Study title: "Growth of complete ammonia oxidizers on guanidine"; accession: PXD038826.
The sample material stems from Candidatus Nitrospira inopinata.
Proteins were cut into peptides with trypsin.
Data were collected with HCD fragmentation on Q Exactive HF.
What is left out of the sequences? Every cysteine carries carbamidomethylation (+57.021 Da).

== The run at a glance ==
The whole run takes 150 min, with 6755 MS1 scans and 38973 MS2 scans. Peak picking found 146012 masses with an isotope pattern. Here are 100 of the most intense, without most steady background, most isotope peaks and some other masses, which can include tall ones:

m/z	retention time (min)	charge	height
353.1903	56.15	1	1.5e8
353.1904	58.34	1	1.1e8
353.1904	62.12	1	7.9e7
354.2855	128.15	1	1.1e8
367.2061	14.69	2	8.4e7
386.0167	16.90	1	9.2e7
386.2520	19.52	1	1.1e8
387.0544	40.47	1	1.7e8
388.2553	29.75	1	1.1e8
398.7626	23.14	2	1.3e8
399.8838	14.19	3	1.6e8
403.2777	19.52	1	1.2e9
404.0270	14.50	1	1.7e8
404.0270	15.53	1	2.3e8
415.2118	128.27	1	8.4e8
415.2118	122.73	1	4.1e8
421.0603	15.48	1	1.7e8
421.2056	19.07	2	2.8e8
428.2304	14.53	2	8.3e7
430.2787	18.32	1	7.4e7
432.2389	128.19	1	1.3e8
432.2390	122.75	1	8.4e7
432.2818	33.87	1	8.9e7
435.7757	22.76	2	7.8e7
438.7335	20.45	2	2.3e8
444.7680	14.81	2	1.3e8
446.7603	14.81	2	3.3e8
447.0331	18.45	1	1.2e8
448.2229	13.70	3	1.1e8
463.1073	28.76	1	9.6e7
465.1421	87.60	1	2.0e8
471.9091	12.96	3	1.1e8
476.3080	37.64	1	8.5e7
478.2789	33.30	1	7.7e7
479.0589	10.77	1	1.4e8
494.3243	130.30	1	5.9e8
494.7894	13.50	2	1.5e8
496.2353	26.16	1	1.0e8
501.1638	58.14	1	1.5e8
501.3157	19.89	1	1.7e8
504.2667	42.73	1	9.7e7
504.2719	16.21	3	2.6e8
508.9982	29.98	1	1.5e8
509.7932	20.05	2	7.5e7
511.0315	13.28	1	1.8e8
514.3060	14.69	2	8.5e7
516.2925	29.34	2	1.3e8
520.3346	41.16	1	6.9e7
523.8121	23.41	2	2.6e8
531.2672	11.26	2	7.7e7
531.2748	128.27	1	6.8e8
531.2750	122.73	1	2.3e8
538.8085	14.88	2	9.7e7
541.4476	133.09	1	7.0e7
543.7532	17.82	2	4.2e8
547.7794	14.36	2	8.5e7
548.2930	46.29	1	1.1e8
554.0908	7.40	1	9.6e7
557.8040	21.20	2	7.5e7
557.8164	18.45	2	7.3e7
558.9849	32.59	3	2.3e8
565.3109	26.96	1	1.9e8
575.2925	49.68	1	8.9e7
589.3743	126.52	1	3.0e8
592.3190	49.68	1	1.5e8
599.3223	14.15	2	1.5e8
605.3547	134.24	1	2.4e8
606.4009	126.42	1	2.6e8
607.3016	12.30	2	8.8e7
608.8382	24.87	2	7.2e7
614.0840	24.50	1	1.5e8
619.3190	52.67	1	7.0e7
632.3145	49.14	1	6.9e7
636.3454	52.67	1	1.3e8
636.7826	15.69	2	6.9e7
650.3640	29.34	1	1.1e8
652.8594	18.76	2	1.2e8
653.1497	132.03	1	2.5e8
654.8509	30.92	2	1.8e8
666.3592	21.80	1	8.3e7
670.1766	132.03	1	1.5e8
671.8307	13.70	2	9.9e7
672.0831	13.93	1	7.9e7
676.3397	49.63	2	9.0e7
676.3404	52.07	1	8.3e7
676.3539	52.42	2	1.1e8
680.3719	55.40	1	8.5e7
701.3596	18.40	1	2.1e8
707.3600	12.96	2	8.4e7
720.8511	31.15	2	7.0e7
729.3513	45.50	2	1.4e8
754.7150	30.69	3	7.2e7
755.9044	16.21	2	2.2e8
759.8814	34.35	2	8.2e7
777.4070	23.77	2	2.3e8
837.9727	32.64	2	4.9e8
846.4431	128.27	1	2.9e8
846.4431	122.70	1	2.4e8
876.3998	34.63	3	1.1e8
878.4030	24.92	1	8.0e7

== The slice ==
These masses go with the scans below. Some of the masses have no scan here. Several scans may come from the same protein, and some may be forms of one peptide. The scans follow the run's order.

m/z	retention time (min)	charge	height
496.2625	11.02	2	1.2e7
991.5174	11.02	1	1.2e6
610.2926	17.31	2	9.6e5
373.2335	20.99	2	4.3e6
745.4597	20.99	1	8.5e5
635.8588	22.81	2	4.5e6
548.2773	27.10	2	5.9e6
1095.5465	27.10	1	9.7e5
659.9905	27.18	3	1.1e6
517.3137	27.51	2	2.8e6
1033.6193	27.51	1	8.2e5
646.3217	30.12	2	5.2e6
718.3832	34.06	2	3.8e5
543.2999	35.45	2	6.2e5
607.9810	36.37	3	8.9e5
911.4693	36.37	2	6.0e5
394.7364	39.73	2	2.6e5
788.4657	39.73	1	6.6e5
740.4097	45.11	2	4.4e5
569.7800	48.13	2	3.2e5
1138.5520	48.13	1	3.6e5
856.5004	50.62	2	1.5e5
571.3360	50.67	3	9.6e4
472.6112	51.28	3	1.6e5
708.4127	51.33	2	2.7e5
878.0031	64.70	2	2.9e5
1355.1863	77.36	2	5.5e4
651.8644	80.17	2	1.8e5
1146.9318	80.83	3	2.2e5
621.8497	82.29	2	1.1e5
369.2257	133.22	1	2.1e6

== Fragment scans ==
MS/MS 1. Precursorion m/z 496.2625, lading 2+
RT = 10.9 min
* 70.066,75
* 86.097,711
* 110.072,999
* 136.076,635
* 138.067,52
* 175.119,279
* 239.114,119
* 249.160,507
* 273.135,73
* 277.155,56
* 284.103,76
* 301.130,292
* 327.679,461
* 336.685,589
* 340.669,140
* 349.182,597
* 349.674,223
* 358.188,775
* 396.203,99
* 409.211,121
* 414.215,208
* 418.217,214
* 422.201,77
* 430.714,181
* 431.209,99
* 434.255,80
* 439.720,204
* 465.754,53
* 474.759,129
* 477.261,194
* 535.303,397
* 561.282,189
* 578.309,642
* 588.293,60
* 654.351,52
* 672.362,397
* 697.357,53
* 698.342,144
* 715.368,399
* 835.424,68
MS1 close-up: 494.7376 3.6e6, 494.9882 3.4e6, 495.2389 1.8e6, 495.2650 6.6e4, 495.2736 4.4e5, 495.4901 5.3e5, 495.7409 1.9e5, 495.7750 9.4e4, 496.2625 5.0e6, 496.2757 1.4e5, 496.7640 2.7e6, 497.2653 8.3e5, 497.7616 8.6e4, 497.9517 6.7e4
Best candidate: IYHTMK(+43.01)R - 90%
Source protein: Aconitate hydratase A (acnA, A0A0S4KU51, Candidatus Nitrospira)
Marked peaks: y1 = 175.119, y3 = 477.261, y4 = 578.309, y5 = 715.368, y5++ = 358.188, y6++ = 439.720, b2 = 277.155, b3 = 414.215, y4-NH3 = 561.282, y5-H2O = 697.357, y5-NH3 = 698.342, y5-H2O++ = 349.182, y5-NH3++ = 349.674, y6-H2O++ = 430.714, y6-NH3++ = 431.209, b3-H2O = 396.203, a2 = 249.160, internal-HT = 239.114, internal-YH-CO = 273.135, internal-YH = 301.130, imm L/I = 86.097, imm H = 110.072, imm Y = 136.076

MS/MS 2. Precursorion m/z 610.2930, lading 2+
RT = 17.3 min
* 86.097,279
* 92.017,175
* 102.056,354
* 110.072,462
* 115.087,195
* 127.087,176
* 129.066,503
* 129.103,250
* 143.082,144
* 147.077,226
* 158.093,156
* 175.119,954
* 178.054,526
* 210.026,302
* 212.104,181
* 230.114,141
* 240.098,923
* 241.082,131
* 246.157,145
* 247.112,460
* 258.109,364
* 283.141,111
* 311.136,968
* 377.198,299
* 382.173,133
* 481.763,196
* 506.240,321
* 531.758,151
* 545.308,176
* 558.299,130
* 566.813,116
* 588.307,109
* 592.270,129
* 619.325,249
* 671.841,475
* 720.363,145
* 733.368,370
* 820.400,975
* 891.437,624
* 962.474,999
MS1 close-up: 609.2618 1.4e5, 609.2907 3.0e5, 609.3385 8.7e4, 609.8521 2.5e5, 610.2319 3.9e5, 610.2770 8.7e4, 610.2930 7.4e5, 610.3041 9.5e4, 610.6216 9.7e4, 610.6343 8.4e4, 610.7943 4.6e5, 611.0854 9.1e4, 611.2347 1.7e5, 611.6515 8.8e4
Best candidate: EQAASNLEMAR - 99%
Source protein: Putative Multidrug efflux transporter, RND family (NITINOP_2776, A0A0S4KZF7, Candidatus Nitrospira)
Marked peaks: y1 = 175.119, y2 = 246.157, y3 = 377.198, y4 = 506.240, y5 = 619.325, y6 = 733.368, y7 = 820.400, y8 = 891.437, y9 = 962.474, b2 = 258.109, y1-NH3 = 158.093, b2-H2O = 240.098, b2-NH3 = 241.082, b3-H2O = 311.136, b4-H2O = 382.173, a1 = 102.056, a2 = 230.114, internal-AA-CO = 115.087, internal-AA = 143.082, imm L/I = 86.097

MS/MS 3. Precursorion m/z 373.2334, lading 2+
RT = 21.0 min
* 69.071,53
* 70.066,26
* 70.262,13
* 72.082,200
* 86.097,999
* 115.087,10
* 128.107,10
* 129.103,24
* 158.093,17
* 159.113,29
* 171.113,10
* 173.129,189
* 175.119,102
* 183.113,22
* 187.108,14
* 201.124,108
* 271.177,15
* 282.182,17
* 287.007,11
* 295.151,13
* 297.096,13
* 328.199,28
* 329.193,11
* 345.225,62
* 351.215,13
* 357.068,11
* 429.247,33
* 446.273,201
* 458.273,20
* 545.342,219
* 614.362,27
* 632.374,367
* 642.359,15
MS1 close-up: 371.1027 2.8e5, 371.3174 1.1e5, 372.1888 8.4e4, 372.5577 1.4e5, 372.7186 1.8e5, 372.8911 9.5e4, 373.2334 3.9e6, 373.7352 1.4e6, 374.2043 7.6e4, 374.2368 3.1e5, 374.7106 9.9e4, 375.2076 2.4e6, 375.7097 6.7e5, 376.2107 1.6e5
Best candidate: ISVTGLR - 90%
Source protein: Aconitate hydratase A (acnA, A0A0S4KU51, Candidatus Nitrospira)
Marked peaks: y1 = 175.119, y3 = 345.225, y4 = 446.273, y5 = 545.342, y6 = 632.374, b2 = 201.124, y1-NH3 = 158.093, y2-NH3 = 271.177, y3-NH3 = 328.199, y4-NH3 = 429.247, y6-H2O = 614.362, b2-H2O = 183.113, b3-H2O = 282.182, a2 = 173.129, internal-SV-CO = 159.113, internal-GL = 171.113, internal-SV = 187.108, imm V = 72.082, imm L/I = 86.097

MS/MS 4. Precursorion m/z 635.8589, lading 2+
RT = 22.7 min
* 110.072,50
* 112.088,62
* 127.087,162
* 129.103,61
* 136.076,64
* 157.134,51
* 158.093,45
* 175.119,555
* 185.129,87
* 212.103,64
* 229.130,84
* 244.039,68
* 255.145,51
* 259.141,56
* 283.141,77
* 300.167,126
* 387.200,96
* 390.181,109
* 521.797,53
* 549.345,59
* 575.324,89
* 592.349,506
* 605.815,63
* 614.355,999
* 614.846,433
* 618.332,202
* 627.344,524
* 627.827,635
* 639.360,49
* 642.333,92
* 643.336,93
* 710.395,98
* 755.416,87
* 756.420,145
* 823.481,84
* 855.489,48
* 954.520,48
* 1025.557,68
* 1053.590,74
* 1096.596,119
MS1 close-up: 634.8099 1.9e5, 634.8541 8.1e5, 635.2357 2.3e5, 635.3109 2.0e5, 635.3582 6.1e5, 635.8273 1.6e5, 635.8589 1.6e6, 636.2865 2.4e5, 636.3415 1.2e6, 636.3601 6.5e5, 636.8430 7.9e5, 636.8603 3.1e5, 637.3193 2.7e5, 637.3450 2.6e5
Best candidate: (+43.01)-GKAMLALRPDR - 20% or GK(+43.01)AMLALRPDR - 15% or anything else - 65%
The doubt is over which residue is modified.
Source protein: Aconitate hydratase A (acnA, A0A0S4KU51, Candidatus Nitrospira), if the peptide is right
Marked peaks (top candidate): y1 = 175.119, y3 = 387.200, y9++ = 521.797, b2 = 229.130, b3 = 300.167, b10 = 1096.596, y1-NH3 = 158.093, y5-NH3 = 639.360, y7-NH3 = 823.481, y8-NH3 = 954.520, y9-NH3 = 1025.557, b2-NH3 = 212.103, b3-NH3 = 283.141, parent-NH3++ = 627.344, imm R-NH3 = 112.088

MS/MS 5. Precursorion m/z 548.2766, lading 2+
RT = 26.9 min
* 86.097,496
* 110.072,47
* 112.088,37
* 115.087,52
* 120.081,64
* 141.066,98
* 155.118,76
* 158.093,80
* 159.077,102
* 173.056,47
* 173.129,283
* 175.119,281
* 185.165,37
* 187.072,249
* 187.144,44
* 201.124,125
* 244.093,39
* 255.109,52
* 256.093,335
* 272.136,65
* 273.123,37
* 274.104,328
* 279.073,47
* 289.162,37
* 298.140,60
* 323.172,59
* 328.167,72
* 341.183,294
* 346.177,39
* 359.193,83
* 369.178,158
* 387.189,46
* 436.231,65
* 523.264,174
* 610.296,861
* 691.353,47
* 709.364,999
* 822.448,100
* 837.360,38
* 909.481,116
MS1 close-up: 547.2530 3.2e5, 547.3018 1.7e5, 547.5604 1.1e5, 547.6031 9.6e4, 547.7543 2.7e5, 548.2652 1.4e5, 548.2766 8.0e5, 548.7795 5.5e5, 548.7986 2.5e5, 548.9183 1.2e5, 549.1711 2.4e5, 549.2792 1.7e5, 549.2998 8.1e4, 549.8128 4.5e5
Best candidate: ADSIVSSFNR - 99%
Source protein: Aconitate hydratase A (acnA, A0A0S4KU51, Candidatus Nitrospira)
Marked peaks: y1 = 175.119, y2 = 289.162, y3 = 436.231, y4 = 523.264, y5 = 610.296, y6 = 709.364, y7 = 822.448, y8 = 909.481, b2 = 187.072, b3 = 274.104, b4 = 387.189, y1-NH3 = 158.093, y2-NH3 = 272.136, y6-H2O = 691.353, y6-H2O++ = 346.177, b3-H2O = 256.093, b4-H2O = 369.178, a2 = 159.077, a4 = 359.193, internal-SI-CO = 173.129, internal-SI = 201.124, imm L/I = 86.097, imm R-NH3 = 112.088, imm F = 120.081

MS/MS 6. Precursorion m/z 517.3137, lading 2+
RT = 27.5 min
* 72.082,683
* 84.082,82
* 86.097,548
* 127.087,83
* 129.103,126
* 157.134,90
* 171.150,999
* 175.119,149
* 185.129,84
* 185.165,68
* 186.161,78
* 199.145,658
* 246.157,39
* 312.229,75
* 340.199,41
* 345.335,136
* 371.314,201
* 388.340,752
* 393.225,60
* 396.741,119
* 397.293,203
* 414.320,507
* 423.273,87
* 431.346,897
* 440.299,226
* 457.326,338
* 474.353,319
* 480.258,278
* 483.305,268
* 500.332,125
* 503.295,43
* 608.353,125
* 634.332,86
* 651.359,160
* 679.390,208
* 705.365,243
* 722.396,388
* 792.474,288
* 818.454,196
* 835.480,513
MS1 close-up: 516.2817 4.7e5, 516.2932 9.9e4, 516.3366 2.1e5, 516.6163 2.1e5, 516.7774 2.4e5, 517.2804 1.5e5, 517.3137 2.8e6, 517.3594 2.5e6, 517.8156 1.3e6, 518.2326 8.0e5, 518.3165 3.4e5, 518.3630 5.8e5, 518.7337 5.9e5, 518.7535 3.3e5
Best candidate: VVIAK(+43.01)SFAR - 90%
Source protein: Aconitate hydratase A (acnA, A0A0S4KU51, Candidatus Nitrospira)
Marked peaks: y1 = 175.119, y2 = 246.157, y3 = 393.225, y4 = 480.258, y5 = 651.359, y6 = 722.396, y7 = 835.480, b2 = 199.145, b3 = 312.229, y5-NH3 = 634.332, y6-NH3 = 705.365, y7-NH3 = 818.454, a2 = 171.150, internal-IA-CO = 157.134, internal-IA = 185.129, imm V = 72.082, imm L/I = 86.097

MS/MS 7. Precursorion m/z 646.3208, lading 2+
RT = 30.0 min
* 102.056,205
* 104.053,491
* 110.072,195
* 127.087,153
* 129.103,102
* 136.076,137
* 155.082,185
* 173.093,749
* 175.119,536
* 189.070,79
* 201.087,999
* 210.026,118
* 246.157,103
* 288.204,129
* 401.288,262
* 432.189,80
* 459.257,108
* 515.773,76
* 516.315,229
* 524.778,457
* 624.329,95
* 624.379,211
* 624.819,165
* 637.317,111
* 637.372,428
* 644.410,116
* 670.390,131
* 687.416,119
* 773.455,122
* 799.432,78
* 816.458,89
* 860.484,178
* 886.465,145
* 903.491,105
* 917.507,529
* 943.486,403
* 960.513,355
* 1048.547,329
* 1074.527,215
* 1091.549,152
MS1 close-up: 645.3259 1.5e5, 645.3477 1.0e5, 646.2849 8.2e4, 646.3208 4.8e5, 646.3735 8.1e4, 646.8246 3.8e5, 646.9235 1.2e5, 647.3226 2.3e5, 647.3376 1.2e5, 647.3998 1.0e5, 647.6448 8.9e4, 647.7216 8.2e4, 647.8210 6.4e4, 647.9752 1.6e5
Best candidate: AEMGSEK(+43.01)DLLR - 75% or (+43.01)-AEMGSEKDLLR - 10%
The doubt is over which residue is modified.
Source protein: Aconitate hydratase A (acnA, A0A0S4KU51, Candidatus Nitrospira)
Marked peaks (top candidate): y1 = 175.119, y2 = 288.204, y3 = 401.288, y4 = 516.315, y5 = 687.416, y6 = 816.458, y7 = 903.491, y8 = 960.513, y9 = 1091.549, b2 = 201.087, y5-NH3 = 670.390, y6-NH3 = 799.432, y7-NH3 = 886.465, y8-NH3 = 943.486, y9-NH3 = 1074.527, a2 = 173.093, parent-H2O++ = 637.317, internal-MG = 189.070, imm E = 102.056, imm M = 104.053

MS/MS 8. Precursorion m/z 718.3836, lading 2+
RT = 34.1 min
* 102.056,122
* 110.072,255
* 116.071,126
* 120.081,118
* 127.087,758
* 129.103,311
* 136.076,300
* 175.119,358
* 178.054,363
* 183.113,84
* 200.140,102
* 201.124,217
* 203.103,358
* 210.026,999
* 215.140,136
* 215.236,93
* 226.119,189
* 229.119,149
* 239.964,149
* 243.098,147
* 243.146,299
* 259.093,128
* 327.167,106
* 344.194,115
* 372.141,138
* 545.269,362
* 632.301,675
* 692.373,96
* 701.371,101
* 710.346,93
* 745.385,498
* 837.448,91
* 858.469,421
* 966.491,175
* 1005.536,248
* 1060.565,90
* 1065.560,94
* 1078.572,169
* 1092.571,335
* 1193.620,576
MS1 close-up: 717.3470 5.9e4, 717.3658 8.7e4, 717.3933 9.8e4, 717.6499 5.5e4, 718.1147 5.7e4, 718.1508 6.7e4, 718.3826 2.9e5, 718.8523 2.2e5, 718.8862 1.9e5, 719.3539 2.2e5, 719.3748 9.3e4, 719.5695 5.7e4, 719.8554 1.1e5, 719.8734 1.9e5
Best candidate: AK(+43.01)TSFLISPGSER - 60% or (+43.01)-AKTSFLISPGSER - 25% or anything else - 15%
The doubt is over which residue is modified.
Source protein: Aconitate hydratase A (acnA, A0A0S4KU51, Candidatus Nitrospira)
Marked peaks (top candidate): y1 = 175.119, y5 = 545.269, y6 = 632.301, y7 = 745.385, y8 = 858.469, y9 = 1005.536, y10 = 1092.571, y11 = 1193.620, b2 = 243.146, b3 = 344.194, b2-NH3 = 226.119, b3-NH3 = 327.167, internal-IS-H2O = 183.113, internal-IS = 201.124, imm E = 102.056, imm F = 120.081

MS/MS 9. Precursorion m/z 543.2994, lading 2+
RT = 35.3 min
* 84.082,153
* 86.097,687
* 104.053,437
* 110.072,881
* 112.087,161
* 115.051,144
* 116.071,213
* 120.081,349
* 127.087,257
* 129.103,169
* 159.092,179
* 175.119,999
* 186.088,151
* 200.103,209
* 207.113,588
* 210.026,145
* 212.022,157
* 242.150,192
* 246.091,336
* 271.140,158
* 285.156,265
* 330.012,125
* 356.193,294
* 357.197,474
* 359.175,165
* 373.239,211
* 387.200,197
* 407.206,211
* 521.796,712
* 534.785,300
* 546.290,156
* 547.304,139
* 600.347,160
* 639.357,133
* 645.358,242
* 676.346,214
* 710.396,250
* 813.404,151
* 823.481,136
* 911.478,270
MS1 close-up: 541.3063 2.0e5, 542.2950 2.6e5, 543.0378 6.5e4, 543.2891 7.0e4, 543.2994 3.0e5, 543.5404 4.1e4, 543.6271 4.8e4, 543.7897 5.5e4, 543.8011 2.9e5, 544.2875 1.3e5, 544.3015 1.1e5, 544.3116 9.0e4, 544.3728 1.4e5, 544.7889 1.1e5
Best candidate: (+43.01)-AMLALRPDR - 85% or anything else - 15%
Source protein: Aconitate hydratase A (acnA, A0A0S4KU51, Candidatus Nitrospira)
Marked peaks: y1 = 175.119, y3 = 387.200, b1 = 115.051, b2 = 246.091, b3 = 359.175, b8 = 911.478, y5-NH3 = 639.357, y6-NH3 = 710.396, y7-NH3 = 823.481, parent-NH3++ = 534.785, imm L/I = 86.097, imm M = 104.053, imm R-NH3 = 112.087

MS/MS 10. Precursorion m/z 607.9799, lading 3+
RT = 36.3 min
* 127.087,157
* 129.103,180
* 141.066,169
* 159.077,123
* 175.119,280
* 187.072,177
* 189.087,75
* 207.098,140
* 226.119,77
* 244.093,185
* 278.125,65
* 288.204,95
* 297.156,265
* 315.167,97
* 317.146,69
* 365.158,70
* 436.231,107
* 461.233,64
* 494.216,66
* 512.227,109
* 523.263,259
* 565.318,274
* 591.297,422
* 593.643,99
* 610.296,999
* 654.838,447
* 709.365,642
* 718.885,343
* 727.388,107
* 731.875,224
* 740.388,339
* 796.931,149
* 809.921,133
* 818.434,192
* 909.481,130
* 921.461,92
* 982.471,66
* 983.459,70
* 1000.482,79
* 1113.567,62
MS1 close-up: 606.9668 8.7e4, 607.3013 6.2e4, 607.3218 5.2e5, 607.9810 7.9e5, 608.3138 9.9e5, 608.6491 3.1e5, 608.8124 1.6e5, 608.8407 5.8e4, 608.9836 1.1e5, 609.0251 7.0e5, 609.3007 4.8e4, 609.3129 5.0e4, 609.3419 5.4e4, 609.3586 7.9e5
Relative to scan 5, the neutral mass is about 726.38 Da heavier. Shared peaks include that scan's b2, y1, y3, y4, y5, y6 and y8. Moved by the same mass: that scan's b3 to 1000.482 (b10 here), b4 to 1113.567 (b11 here).
Best candidate: ADGVK(+43.01)GRADSIVSSFNR - 90%
Source protein: Aconitate hydratase A (acnA, A0A0S4KU51, Candidatus Nitrospira)
Marked peaks: y1 = 175.119, y3 = 436.231, y4 = 523.263, y5 = 610.296, y6 = 709.365, y8 = 909.481, y12++ = 654.838, y13++ = 740.388, y15++ = 818.434, b2 = 187.072, b3 = 244.093, b7 = 727.388, b10 = 1000.482, b11 = 1113.567, y13-NH3++ = 731.875, y15-NH3++ = 809.921, b10-H2O = 982.471, b10-NH3 = 983.459, a2 = 159.077

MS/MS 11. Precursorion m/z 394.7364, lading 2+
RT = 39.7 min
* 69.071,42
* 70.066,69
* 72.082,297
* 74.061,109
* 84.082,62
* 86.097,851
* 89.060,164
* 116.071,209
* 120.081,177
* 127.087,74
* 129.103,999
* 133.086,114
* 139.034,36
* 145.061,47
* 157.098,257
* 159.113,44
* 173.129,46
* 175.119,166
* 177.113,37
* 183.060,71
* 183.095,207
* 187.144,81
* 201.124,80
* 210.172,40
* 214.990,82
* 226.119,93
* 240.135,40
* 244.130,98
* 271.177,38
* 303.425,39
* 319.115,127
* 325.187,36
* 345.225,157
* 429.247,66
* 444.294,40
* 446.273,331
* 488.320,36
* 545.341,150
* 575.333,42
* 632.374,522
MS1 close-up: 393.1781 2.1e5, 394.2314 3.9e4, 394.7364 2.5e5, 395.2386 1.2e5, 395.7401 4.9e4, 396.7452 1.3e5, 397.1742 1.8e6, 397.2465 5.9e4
Compared with scan 3, the neutral mass is about 43.01 Da heavier. Shared peaks include scan 3's y1, y3, y4, y5 and y6. Moved by the same mass: that scan's b2 to 244.130.
Best candidate: (+43.01)-ISVTGLR - 90%
Source protein: Aconitate hydratase A (acnA, A0A0S4KU51, Candidatus Nitrospira)
Marked peaks: y1 = 175.119, y3 = 345.225, y4 = 446.273, y5 = 545.341, y6 = 632.374, b1 = 157.098, b2 = 244.130, y2-NH3 = 271.177, y4-NH3 = 429.247, b2-H2O = 226.119, b3-H2O = 325.187, a1 = 129.103, internal-VT-CO = 173.129, internal-VT = 201.124, imm V = 72.082, imm T = 74.061, imm L/I = 86.097

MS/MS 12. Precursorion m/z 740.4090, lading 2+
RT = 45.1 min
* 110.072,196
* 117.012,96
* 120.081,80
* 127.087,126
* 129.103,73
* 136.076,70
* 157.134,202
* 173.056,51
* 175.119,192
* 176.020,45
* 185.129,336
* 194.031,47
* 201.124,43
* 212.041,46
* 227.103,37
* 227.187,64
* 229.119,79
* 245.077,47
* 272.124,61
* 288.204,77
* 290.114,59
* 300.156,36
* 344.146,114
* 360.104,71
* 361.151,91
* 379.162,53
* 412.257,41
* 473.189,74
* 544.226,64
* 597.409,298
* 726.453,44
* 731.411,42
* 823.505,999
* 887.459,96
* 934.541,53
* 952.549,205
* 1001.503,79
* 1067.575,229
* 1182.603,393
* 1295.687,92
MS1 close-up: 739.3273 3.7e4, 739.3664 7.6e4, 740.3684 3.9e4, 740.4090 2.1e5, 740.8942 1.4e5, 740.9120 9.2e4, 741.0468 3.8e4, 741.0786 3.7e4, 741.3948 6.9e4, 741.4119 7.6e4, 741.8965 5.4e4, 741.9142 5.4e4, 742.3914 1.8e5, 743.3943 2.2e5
Best candidate: LAIDDEPEPLVIR - 99%
Source protein: Putative Multidrug efflux transporter, RND family (NITINOP_2776, A0A0S4KZF7, Candidatus Nitrospira)
Marked peaks: y1 = 175.119, y2 = 288.204, y5 = 597.409, y6 = 726.453, y7 = 823.505, y7++ = 412.257, y8 = 952.549, y9 = 1067.575, y10 = 1182.603, y11 = 1295.687, b2 = 185.129, y8-H2O = 934.541, a2 = 157.134, internal-ID-CO = 201.124, internal-EP = 227.103, internal-ID = 229.119, internal-DE = 245.077, internal-AID = 300.156, internal-IDD = 344.146, internal-DDE = 360.104, internal-IDDE = 473.189

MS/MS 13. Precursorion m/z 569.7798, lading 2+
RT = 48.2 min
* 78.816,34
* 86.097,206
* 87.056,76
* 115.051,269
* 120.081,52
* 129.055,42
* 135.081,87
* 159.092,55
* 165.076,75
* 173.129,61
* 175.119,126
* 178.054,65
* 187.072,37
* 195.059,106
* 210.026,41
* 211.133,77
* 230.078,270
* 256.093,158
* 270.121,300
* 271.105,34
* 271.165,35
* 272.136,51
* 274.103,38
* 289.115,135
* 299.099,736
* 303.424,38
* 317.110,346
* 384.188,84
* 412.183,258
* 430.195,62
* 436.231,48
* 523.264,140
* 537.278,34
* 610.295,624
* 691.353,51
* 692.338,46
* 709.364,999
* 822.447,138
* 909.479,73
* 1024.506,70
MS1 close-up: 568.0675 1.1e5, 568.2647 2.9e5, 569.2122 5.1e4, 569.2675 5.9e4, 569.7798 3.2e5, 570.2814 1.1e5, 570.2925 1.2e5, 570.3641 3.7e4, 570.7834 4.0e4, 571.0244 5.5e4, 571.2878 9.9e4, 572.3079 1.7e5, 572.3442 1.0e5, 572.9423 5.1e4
Relative to scan 5, the neutral mass is about 43.01 Da heavier. Recurring here: scan 5's y1, y3, y4, y5, y6, y7 and y8. Shifted by that mass: that scan's b2 to 230.078, b3 to 317.110, b4 to 430.195.
Best candidate: (+43.01)-ADSIVSSFNR - 90%
Source protein: Aconitate hydratase A (acnA, A0A0S4KU51, Candidatus Nitrospira)
Marked peaks: y1 = 175.119, y3 = 436.231, y4 = 523.264, y5 = 610.295, y6 = 709.364, y7 = 822.447, y8 = 909.479, y9 = 1024.506, b1 = 115.051, b2 = 230.078, b3 = 317.110, b4 = 430.195, y2-NH3 = 272.136, y6-H2O = 691.353, y6-NH3 = 692.338, b3-H2O = 299.099, b4-H2O = 412.183, a1 = 87.056, a3 = 289.115, imm L/I = 86.097, imm F = 120.081

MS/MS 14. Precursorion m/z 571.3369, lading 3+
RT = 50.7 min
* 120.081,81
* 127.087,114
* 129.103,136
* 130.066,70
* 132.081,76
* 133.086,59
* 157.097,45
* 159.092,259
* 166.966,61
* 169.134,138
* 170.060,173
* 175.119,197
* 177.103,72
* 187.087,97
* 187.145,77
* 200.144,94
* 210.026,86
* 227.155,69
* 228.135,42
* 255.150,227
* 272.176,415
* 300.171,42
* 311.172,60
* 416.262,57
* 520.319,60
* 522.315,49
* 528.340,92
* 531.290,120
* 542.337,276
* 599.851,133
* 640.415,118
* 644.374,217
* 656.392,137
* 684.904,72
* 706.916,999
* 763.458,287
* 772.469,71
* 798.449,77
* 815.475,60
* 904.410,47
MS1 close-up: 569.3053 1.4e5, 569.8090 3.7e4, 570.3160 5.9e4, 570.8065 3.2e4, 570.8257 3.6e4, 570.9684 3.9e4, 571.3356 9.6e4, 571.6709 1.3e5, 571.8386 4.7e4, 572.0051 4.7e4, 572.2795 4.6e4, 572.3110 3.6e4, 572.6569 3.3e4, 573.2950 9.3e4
Best candidate: WITIDTSRVPLALAR - 99%
Source protein: site-specific DNA-methyltransferase (adenine-specific) (NITINOP_3313, A0A0S4KY38, Candidatus Nitrospira)
Marked peaks: y1 = 175.119, y6 = 640.415, y10++ = 542.337, y11++ = 599.851, y12++ = 656.392, y13++ = 706.916, y14++ = 763.458, b2 = 300.171, a2 = 272.176, imm W = 159.092

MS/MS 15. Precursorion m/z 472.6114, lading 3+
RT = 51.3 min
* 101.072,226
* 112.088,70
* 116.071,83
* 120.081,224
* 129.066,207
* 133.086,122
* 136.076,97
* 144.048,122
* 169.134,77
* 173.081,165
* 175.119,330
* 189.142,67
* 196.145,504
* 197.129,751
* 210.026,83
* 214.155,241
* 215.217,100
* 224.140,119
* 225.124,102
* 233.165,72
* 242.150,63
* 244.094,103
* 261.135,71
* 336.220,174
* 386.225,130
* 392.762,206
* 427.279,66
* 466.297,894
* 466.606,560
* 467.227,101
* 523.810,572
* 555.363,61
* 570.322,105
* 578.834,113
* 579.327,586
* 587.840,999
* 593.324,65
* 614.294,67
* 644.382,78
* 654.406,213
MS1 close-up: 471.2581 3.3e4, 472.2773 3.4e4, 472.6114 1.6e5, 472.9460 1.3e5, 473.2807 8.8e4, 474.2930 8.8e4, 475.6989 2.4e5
Best candidate: QIQDFINLLRR - 99%
Source protein: Biotin carboxyl carrier protein of acetyl-CoA carboxylase (accB, A0A0S4KYU8, Candidatus Nitrospira)
Marked peaks: y1 = 175.119, y5++ = 336.220, y6++ = 392.762, y7++ = 466.297, y8++ = 523.810, y9++ = 587.840, y10++ = 644.382, b2 = 242.150, y3-NH3 = 427.279, y5-NH3 = 654.406, y9-H2O++ = 578.834, y9-NH3++ = 579.327, b2-H2O = 224.140, b2-NH3 = 225.124, b4-H2O = 467.227, b5-H2O = 614.294, a1 = 101.072, a2 = 214.155, parent-H2O+++ = 466.606, internal-QD = 244.094, imm R-NH3 = 112.088, imm F = 120.081

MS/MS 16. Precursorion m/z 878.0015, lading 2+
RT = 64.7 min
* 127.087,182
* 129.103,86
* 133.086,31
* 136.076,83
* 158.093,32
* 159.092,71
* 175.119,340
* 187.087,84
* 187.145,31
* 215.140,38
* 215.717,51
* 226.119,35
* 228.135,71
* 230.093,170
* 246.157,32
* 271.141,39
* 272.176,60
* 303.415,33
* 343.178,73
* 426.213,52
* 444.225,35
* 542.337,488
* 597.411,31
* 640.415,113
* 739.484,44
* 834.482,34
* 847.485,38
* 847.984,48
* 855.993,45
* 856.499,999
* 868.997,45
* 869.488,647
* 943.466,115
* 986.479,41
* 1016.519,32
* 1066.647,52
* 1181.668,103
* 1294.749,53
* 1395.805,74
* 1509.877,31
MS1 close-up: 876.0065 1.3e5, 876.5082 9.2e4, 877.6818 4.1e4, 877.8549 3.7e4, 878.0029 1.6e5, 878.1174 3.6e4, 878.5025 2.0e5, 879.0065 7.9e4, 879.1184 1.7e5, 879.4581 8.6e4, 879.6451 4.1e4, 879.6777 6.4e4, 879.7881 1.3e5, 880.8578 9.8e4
Compared with scan 14, the neutral mass is about 43.00 Da heavier. The peaks in common include that scan's y1, y6 and y10++. Moved by the same mass: that scan's b2 to 343.178.
Best candidate: (+43.01)-WITIDTSRVPLALAR - 90%
Source protein: site-specific DNA-methyltransferase (adenine-specific) (NITINOP_3313, A0A0S4KY38, Candidatus Nitrospira)
Marked peaks: y1 = 175.119, y2 = 246.157, y6 = 640.415, y7 = 739.484, y10++ = 542.337, b1 = 230.093, b2 = 343.178, b3 = 444.225, b8 = 1016.519, y1-NH3 = 158.093, y10-NH3 = 1066.647, y11-NH3 = 1181.668, y12-NH3 = 1294.749, y13-NH3 = 1395.805, b3-H2O = 426.213, parent-H2O++ = 868.997, parent-NH3++ = 869.488, internal-IT-CO = 187.145, internal-IT = 215.140, imm W = 159.092

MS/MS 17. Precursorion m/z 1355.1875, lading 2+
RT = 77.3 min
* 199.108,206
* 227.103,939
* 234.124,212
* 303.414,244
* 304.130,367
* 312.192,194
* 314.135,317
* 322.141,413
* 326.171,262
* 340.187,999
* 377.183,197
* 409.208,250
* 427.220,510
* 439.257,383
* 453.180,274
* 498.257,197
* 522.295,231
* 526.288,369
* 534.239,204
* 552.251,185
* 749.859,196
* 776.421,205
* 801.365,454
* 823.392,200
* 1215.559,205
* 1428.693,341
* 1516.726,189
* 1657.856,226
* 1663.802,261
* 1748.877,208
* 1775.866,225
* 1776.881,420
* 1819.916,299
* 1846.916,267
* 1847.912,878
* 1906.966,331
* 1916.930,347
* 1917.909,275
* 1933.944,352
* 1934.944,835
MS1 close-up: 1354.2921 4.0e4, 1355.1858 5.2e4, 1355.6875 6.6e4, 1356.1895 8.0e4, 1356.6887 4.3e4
Best candidate: NFPGRNDGINETLSFLASPEIVTAF - 60% or anything else - 40%
Source protein: Aconitate hydratase A (acnA, A0A0S4KU51, Candidatus Nitrospira), if the peptide is right
Marked peaks: y7 = 776.421, b7 = 801.365, b13 = 1428.693, b16 = 1775.866, b17 = 1846.916, b18 = 1933.944, b14-NH3++ = 749.859, b15-NH3++ = 823.392, b18-NH3 = 1916.930, a2 = 234.124, internal-SPE = 314.135, internal-PEI = 340.187, internal-SPEI = 427.220, internal-PEIV = 439.257, b16 M+1 = 1776.881

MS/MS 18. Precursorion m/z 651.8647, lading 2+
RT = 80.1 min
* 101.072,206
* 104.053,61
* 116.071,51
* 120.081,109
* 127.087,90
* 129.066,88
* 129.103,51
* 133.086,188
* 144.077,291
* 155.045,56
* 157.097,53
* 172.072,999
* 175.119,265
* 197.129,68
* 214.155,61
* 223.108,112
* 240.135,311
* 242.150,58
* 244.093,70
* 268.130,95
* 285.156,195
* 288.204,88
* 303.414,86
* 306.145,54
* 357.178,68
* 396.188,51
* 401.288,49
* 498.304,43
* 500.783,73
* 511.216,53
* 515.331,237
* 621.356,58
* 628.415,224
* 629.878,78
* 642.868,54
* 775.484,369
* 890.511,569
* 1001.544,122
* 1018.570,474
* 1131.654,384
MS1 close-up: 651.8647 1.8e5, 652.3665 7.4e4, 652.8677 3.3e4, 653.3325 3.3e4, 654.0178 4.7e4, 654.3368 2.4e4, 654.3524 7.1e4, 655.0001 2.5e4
Best candidate: (+43.01)-QIQDFINLLR - 55% or anything else - 45%
Source protein: Biotin carboxyl carrier protein of acetyl-CoA carboxylase (accB, A0A0S4KYU8, Candidatus Nitrospira), if the peptide is right
Marked peaks: y1 = 175.119, y2 = 288.204, y3 = 401.288, y4 = 515.331, y5 = 628.415, y6 = 775.484, y7 = 890.511, y8 = 1018.570, y9 = 1131.654, b1 = 172.072, b2 = 285.156, y4-NH3 = 498.304, y8-NH3 = 1001.544, y8-H2O++ = 500.783, b2-NH3 = 268.130, b3-NH3 = 396.188, b4-NH3 = 511.216, a1 = 144.077, internal-IQ-CO = 214.155, internal-IQ = 242.150, internal-QD = 244.093, internal-IQD = 357.178, imm Q = 101.072, imm F = 120.081

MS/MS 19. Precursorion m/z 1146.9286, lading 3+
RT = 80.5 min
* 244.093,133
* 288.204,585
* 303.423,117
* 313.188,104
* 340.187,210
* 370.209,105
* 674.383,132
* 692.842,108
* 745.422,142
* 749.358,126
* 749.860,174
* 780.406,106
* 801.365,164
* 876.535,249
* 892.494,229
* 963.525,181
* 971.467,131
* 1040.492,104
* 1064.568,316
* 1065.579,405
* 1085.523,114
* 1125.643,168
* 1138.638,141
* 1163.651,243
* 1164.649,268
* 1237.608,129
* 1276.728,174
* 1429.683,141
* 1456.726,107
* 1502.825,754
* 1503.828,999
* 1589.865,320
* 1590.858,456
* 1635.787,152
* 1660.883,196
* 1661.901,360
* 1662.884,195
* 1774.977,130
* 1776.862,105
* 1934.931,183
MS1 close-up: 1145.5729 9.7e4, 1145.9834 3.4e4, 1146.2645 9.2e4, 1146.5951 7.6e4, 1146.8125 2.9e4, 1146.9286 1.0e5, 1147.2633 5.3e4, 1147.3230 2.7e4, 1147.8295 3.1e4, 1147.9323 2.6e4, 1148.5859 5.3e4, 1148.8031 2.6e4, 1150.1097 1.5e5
Best candidate: NFPGRNDGIN(+0.98)ETLSFLASPEIVTAFAITGDLR with an M+2 precursor - 80% or NFPGRNDGINETLSFLASPEIVTAFAITGDLR with an M+3 precursor - 10%
Either deamidation, or the instrument picked a heavier isotope.
Source protein: Aconitate hydratase A (acnA, A0A0S4KU51, Candidatus Nitrospira)
Marked peaks (top candidate): y2 = 288.204, y6 = 674.383, y7 = 745.422, y8 = 892.494, y9 = 963.525, y10 = 1064.568, y11 = 1163.651, y12 = 1276.728, y14 = 1502.825, y15 = 1589.865, y16 = 1660.883, b7 = 801.365, b9 = 971.467, b13 = 1429.683, b16 = 1776.862, b18 = 1934.931, b23++ = 1237.608, b14-H2O++ = 749.860, internal-PEI = 340.187, y10 M+1 = 1065.579, y11 M+1 = 1164.649, y14 M+1 = 1503.828, y15 M+1 = 1590.858

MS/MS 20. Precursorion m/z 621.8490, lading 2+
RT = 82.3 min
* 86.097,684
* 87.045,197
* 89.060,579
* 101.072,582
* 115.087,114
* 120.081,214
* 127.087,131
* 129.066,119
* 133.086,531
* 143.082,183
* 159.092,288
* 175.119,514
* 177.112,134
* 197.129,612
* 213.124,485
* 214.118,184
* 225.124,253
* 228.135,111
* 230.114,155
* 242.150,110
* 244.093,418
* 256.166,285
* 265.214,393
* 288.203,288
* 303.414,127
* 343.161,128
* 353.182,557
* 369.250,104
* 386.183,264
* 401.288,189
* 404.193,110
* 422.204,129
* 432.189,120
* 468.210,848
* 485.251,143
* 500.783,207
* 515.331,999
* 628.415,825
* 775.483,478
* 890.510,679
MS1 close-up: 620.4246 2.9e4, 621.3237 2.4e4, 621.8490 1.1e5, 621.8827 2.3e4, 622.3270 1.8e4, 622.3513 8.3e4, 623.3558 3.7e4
Best candidate: (-17.03)-QIQDFINLLR - 99%
Source protein: Biotin carboxyl carrier protein of acetyl-CoA carboxylase (accB, A0A0S4KYU8, Candidatus Nitrospira)
Marked peaks: y1 = 175.119, y2 = 288.203, y3 = 401.288, y4 = 515.331, y5 = 628.415, y6 = 775.483, y7 = 890.510, b2 = 225.124, b3 = 353.182, b4 = 468.210, y8-H2O++ = 500.783, a2 = 197.129, internal-IN = 228.135, internal-IQ = 242.150, internal-QD = 244.093, imm L/I = 86.097, imm Q = 101.072, imm F = 120.081

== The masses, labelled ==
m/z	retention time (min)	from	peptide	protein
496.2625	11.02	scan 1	IYHTMK(+43.01)R	acnA
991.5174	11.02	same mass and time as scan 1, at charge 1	IYHTMK(+43.01)R	acnA
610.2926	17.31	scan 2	EQAASNLEMAR	Putative Multidrug efflux transporter, RND family (A0A0S4KZF7)
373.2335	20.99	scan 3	ISVTGLR	acnA
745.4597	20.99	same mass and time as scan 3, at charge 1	ISVTGLR	acnA
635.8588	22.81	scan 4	(+43.01)-GKAMLALRPDR (only a guess)	acnA, if the peptide is right
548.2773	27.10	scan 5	ADSIVSSFNR	acnA
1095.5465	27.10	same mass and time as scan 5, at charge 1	ADSIVSSFNR	acnA
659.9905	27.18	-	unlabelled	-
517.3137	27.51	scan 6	VVIAK(+43.01)SFAR	acnA
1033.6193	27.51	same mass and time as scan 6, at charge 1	VVIAK(+43.01)SFAR	acnA
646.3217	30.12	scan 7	AEMGSEK(+43.01)DLLR (site uncertain)	acnA
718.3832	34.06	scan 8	AK(+43.01)TSFLISPGSER (site uncertain)	acnA
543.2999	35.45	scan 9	(+43.01)-AMLALRPDR	acnA
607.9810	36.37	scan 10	ADGVK(+43.01)GRADSIVSSFNR	acnA
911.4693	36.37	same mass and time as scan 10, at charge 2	ADGVK(+43.01)GRADSIVSSFNR	acnA
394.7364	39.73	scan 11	(+43.01)-ISVTGLR	acnA
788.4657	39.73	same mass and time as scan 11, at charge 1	(+43.01)-ISVTGLR	acnA
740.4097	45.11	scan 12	LAIDDEPEPLVIR	Putative Multidrug efflux transporter, RND family (A0A0S4KZF7)
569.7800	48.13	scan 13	(+43.01)-ADSIVSSFNR	acnA
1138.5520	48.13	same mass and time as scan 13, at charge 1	(+43.01)-ADSIVSSFNR	acnA
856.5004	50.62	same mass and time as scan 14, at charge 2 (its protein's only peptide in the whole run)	WITIDTSRVPLALAR	site-specific DNA-methyltransferase (adenine-specific) (A0A0S4KY38) (rests on one peptide)
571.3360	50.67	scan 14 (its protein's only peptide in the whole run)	WITIDTSRVPLALAR	site-specific DNA-methyltransferase (adenine-specific) (A0A0S4KY38) (rests on one peptide)
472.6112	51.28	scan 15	QIQDFINLLRR	accB
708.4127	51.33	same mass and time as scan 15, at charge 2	QIQDFINLLRR	accB
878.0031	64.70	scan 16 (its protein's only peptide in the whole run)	(+43.01)-WITIDTSRVPLALAR	site-specific DNA-methyltransferase (adenine-specific) (A0A0S4KY38) (rests on one peptide)
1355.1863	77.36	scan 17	NFPGRNDGINETLSFLASPEIVTAF (uncertain)	acnA, if the peptide is right
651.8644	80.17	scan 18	(+43.01)-QIQDFINLLR (uncertain)	accB, if the peptide is right
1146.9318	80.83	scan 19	NFPGRNDGIN(+0.98)ETLSFLASPEIVTAFAITGDLR with an M+2 precursor (uncertain)	acnA
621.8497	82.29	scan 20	(-17.03)-QIQDFINLLR	accB
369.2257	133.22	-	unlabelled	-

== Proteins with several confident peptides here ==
- Scans 1, 3, 5, 6, 7, 8, 9, 10, 11, 13 and 19: 9 peptides of Aconitate hydratase A (acnA, A0A0S4KU51, Candidatus Nitrospira). These scans cover residues 52-60, 97-107, 381-400, 429-477, 657-665 and 696-702 of its 748 residues. Scans 4 and 17 may belong here too.
- Scans 2 and 12: 2 peptides of Putative Multidrug efflux transporter, RND family (NITINOP_2776, A0A0S4KZF7, Candidatus Nitrospira). These scans cover residues 99-109 and 357-369 of its 417 residues.
- Scans 15 and 20: 2 peptides of Biotin carboxyl carrier protein of acetyl-CoA carboxylase (accB, A0A0S4KYU8, Candidatus Nitrospira). These scans cover residues 38-48 of its 186 residues. Scan 18 may belong here too.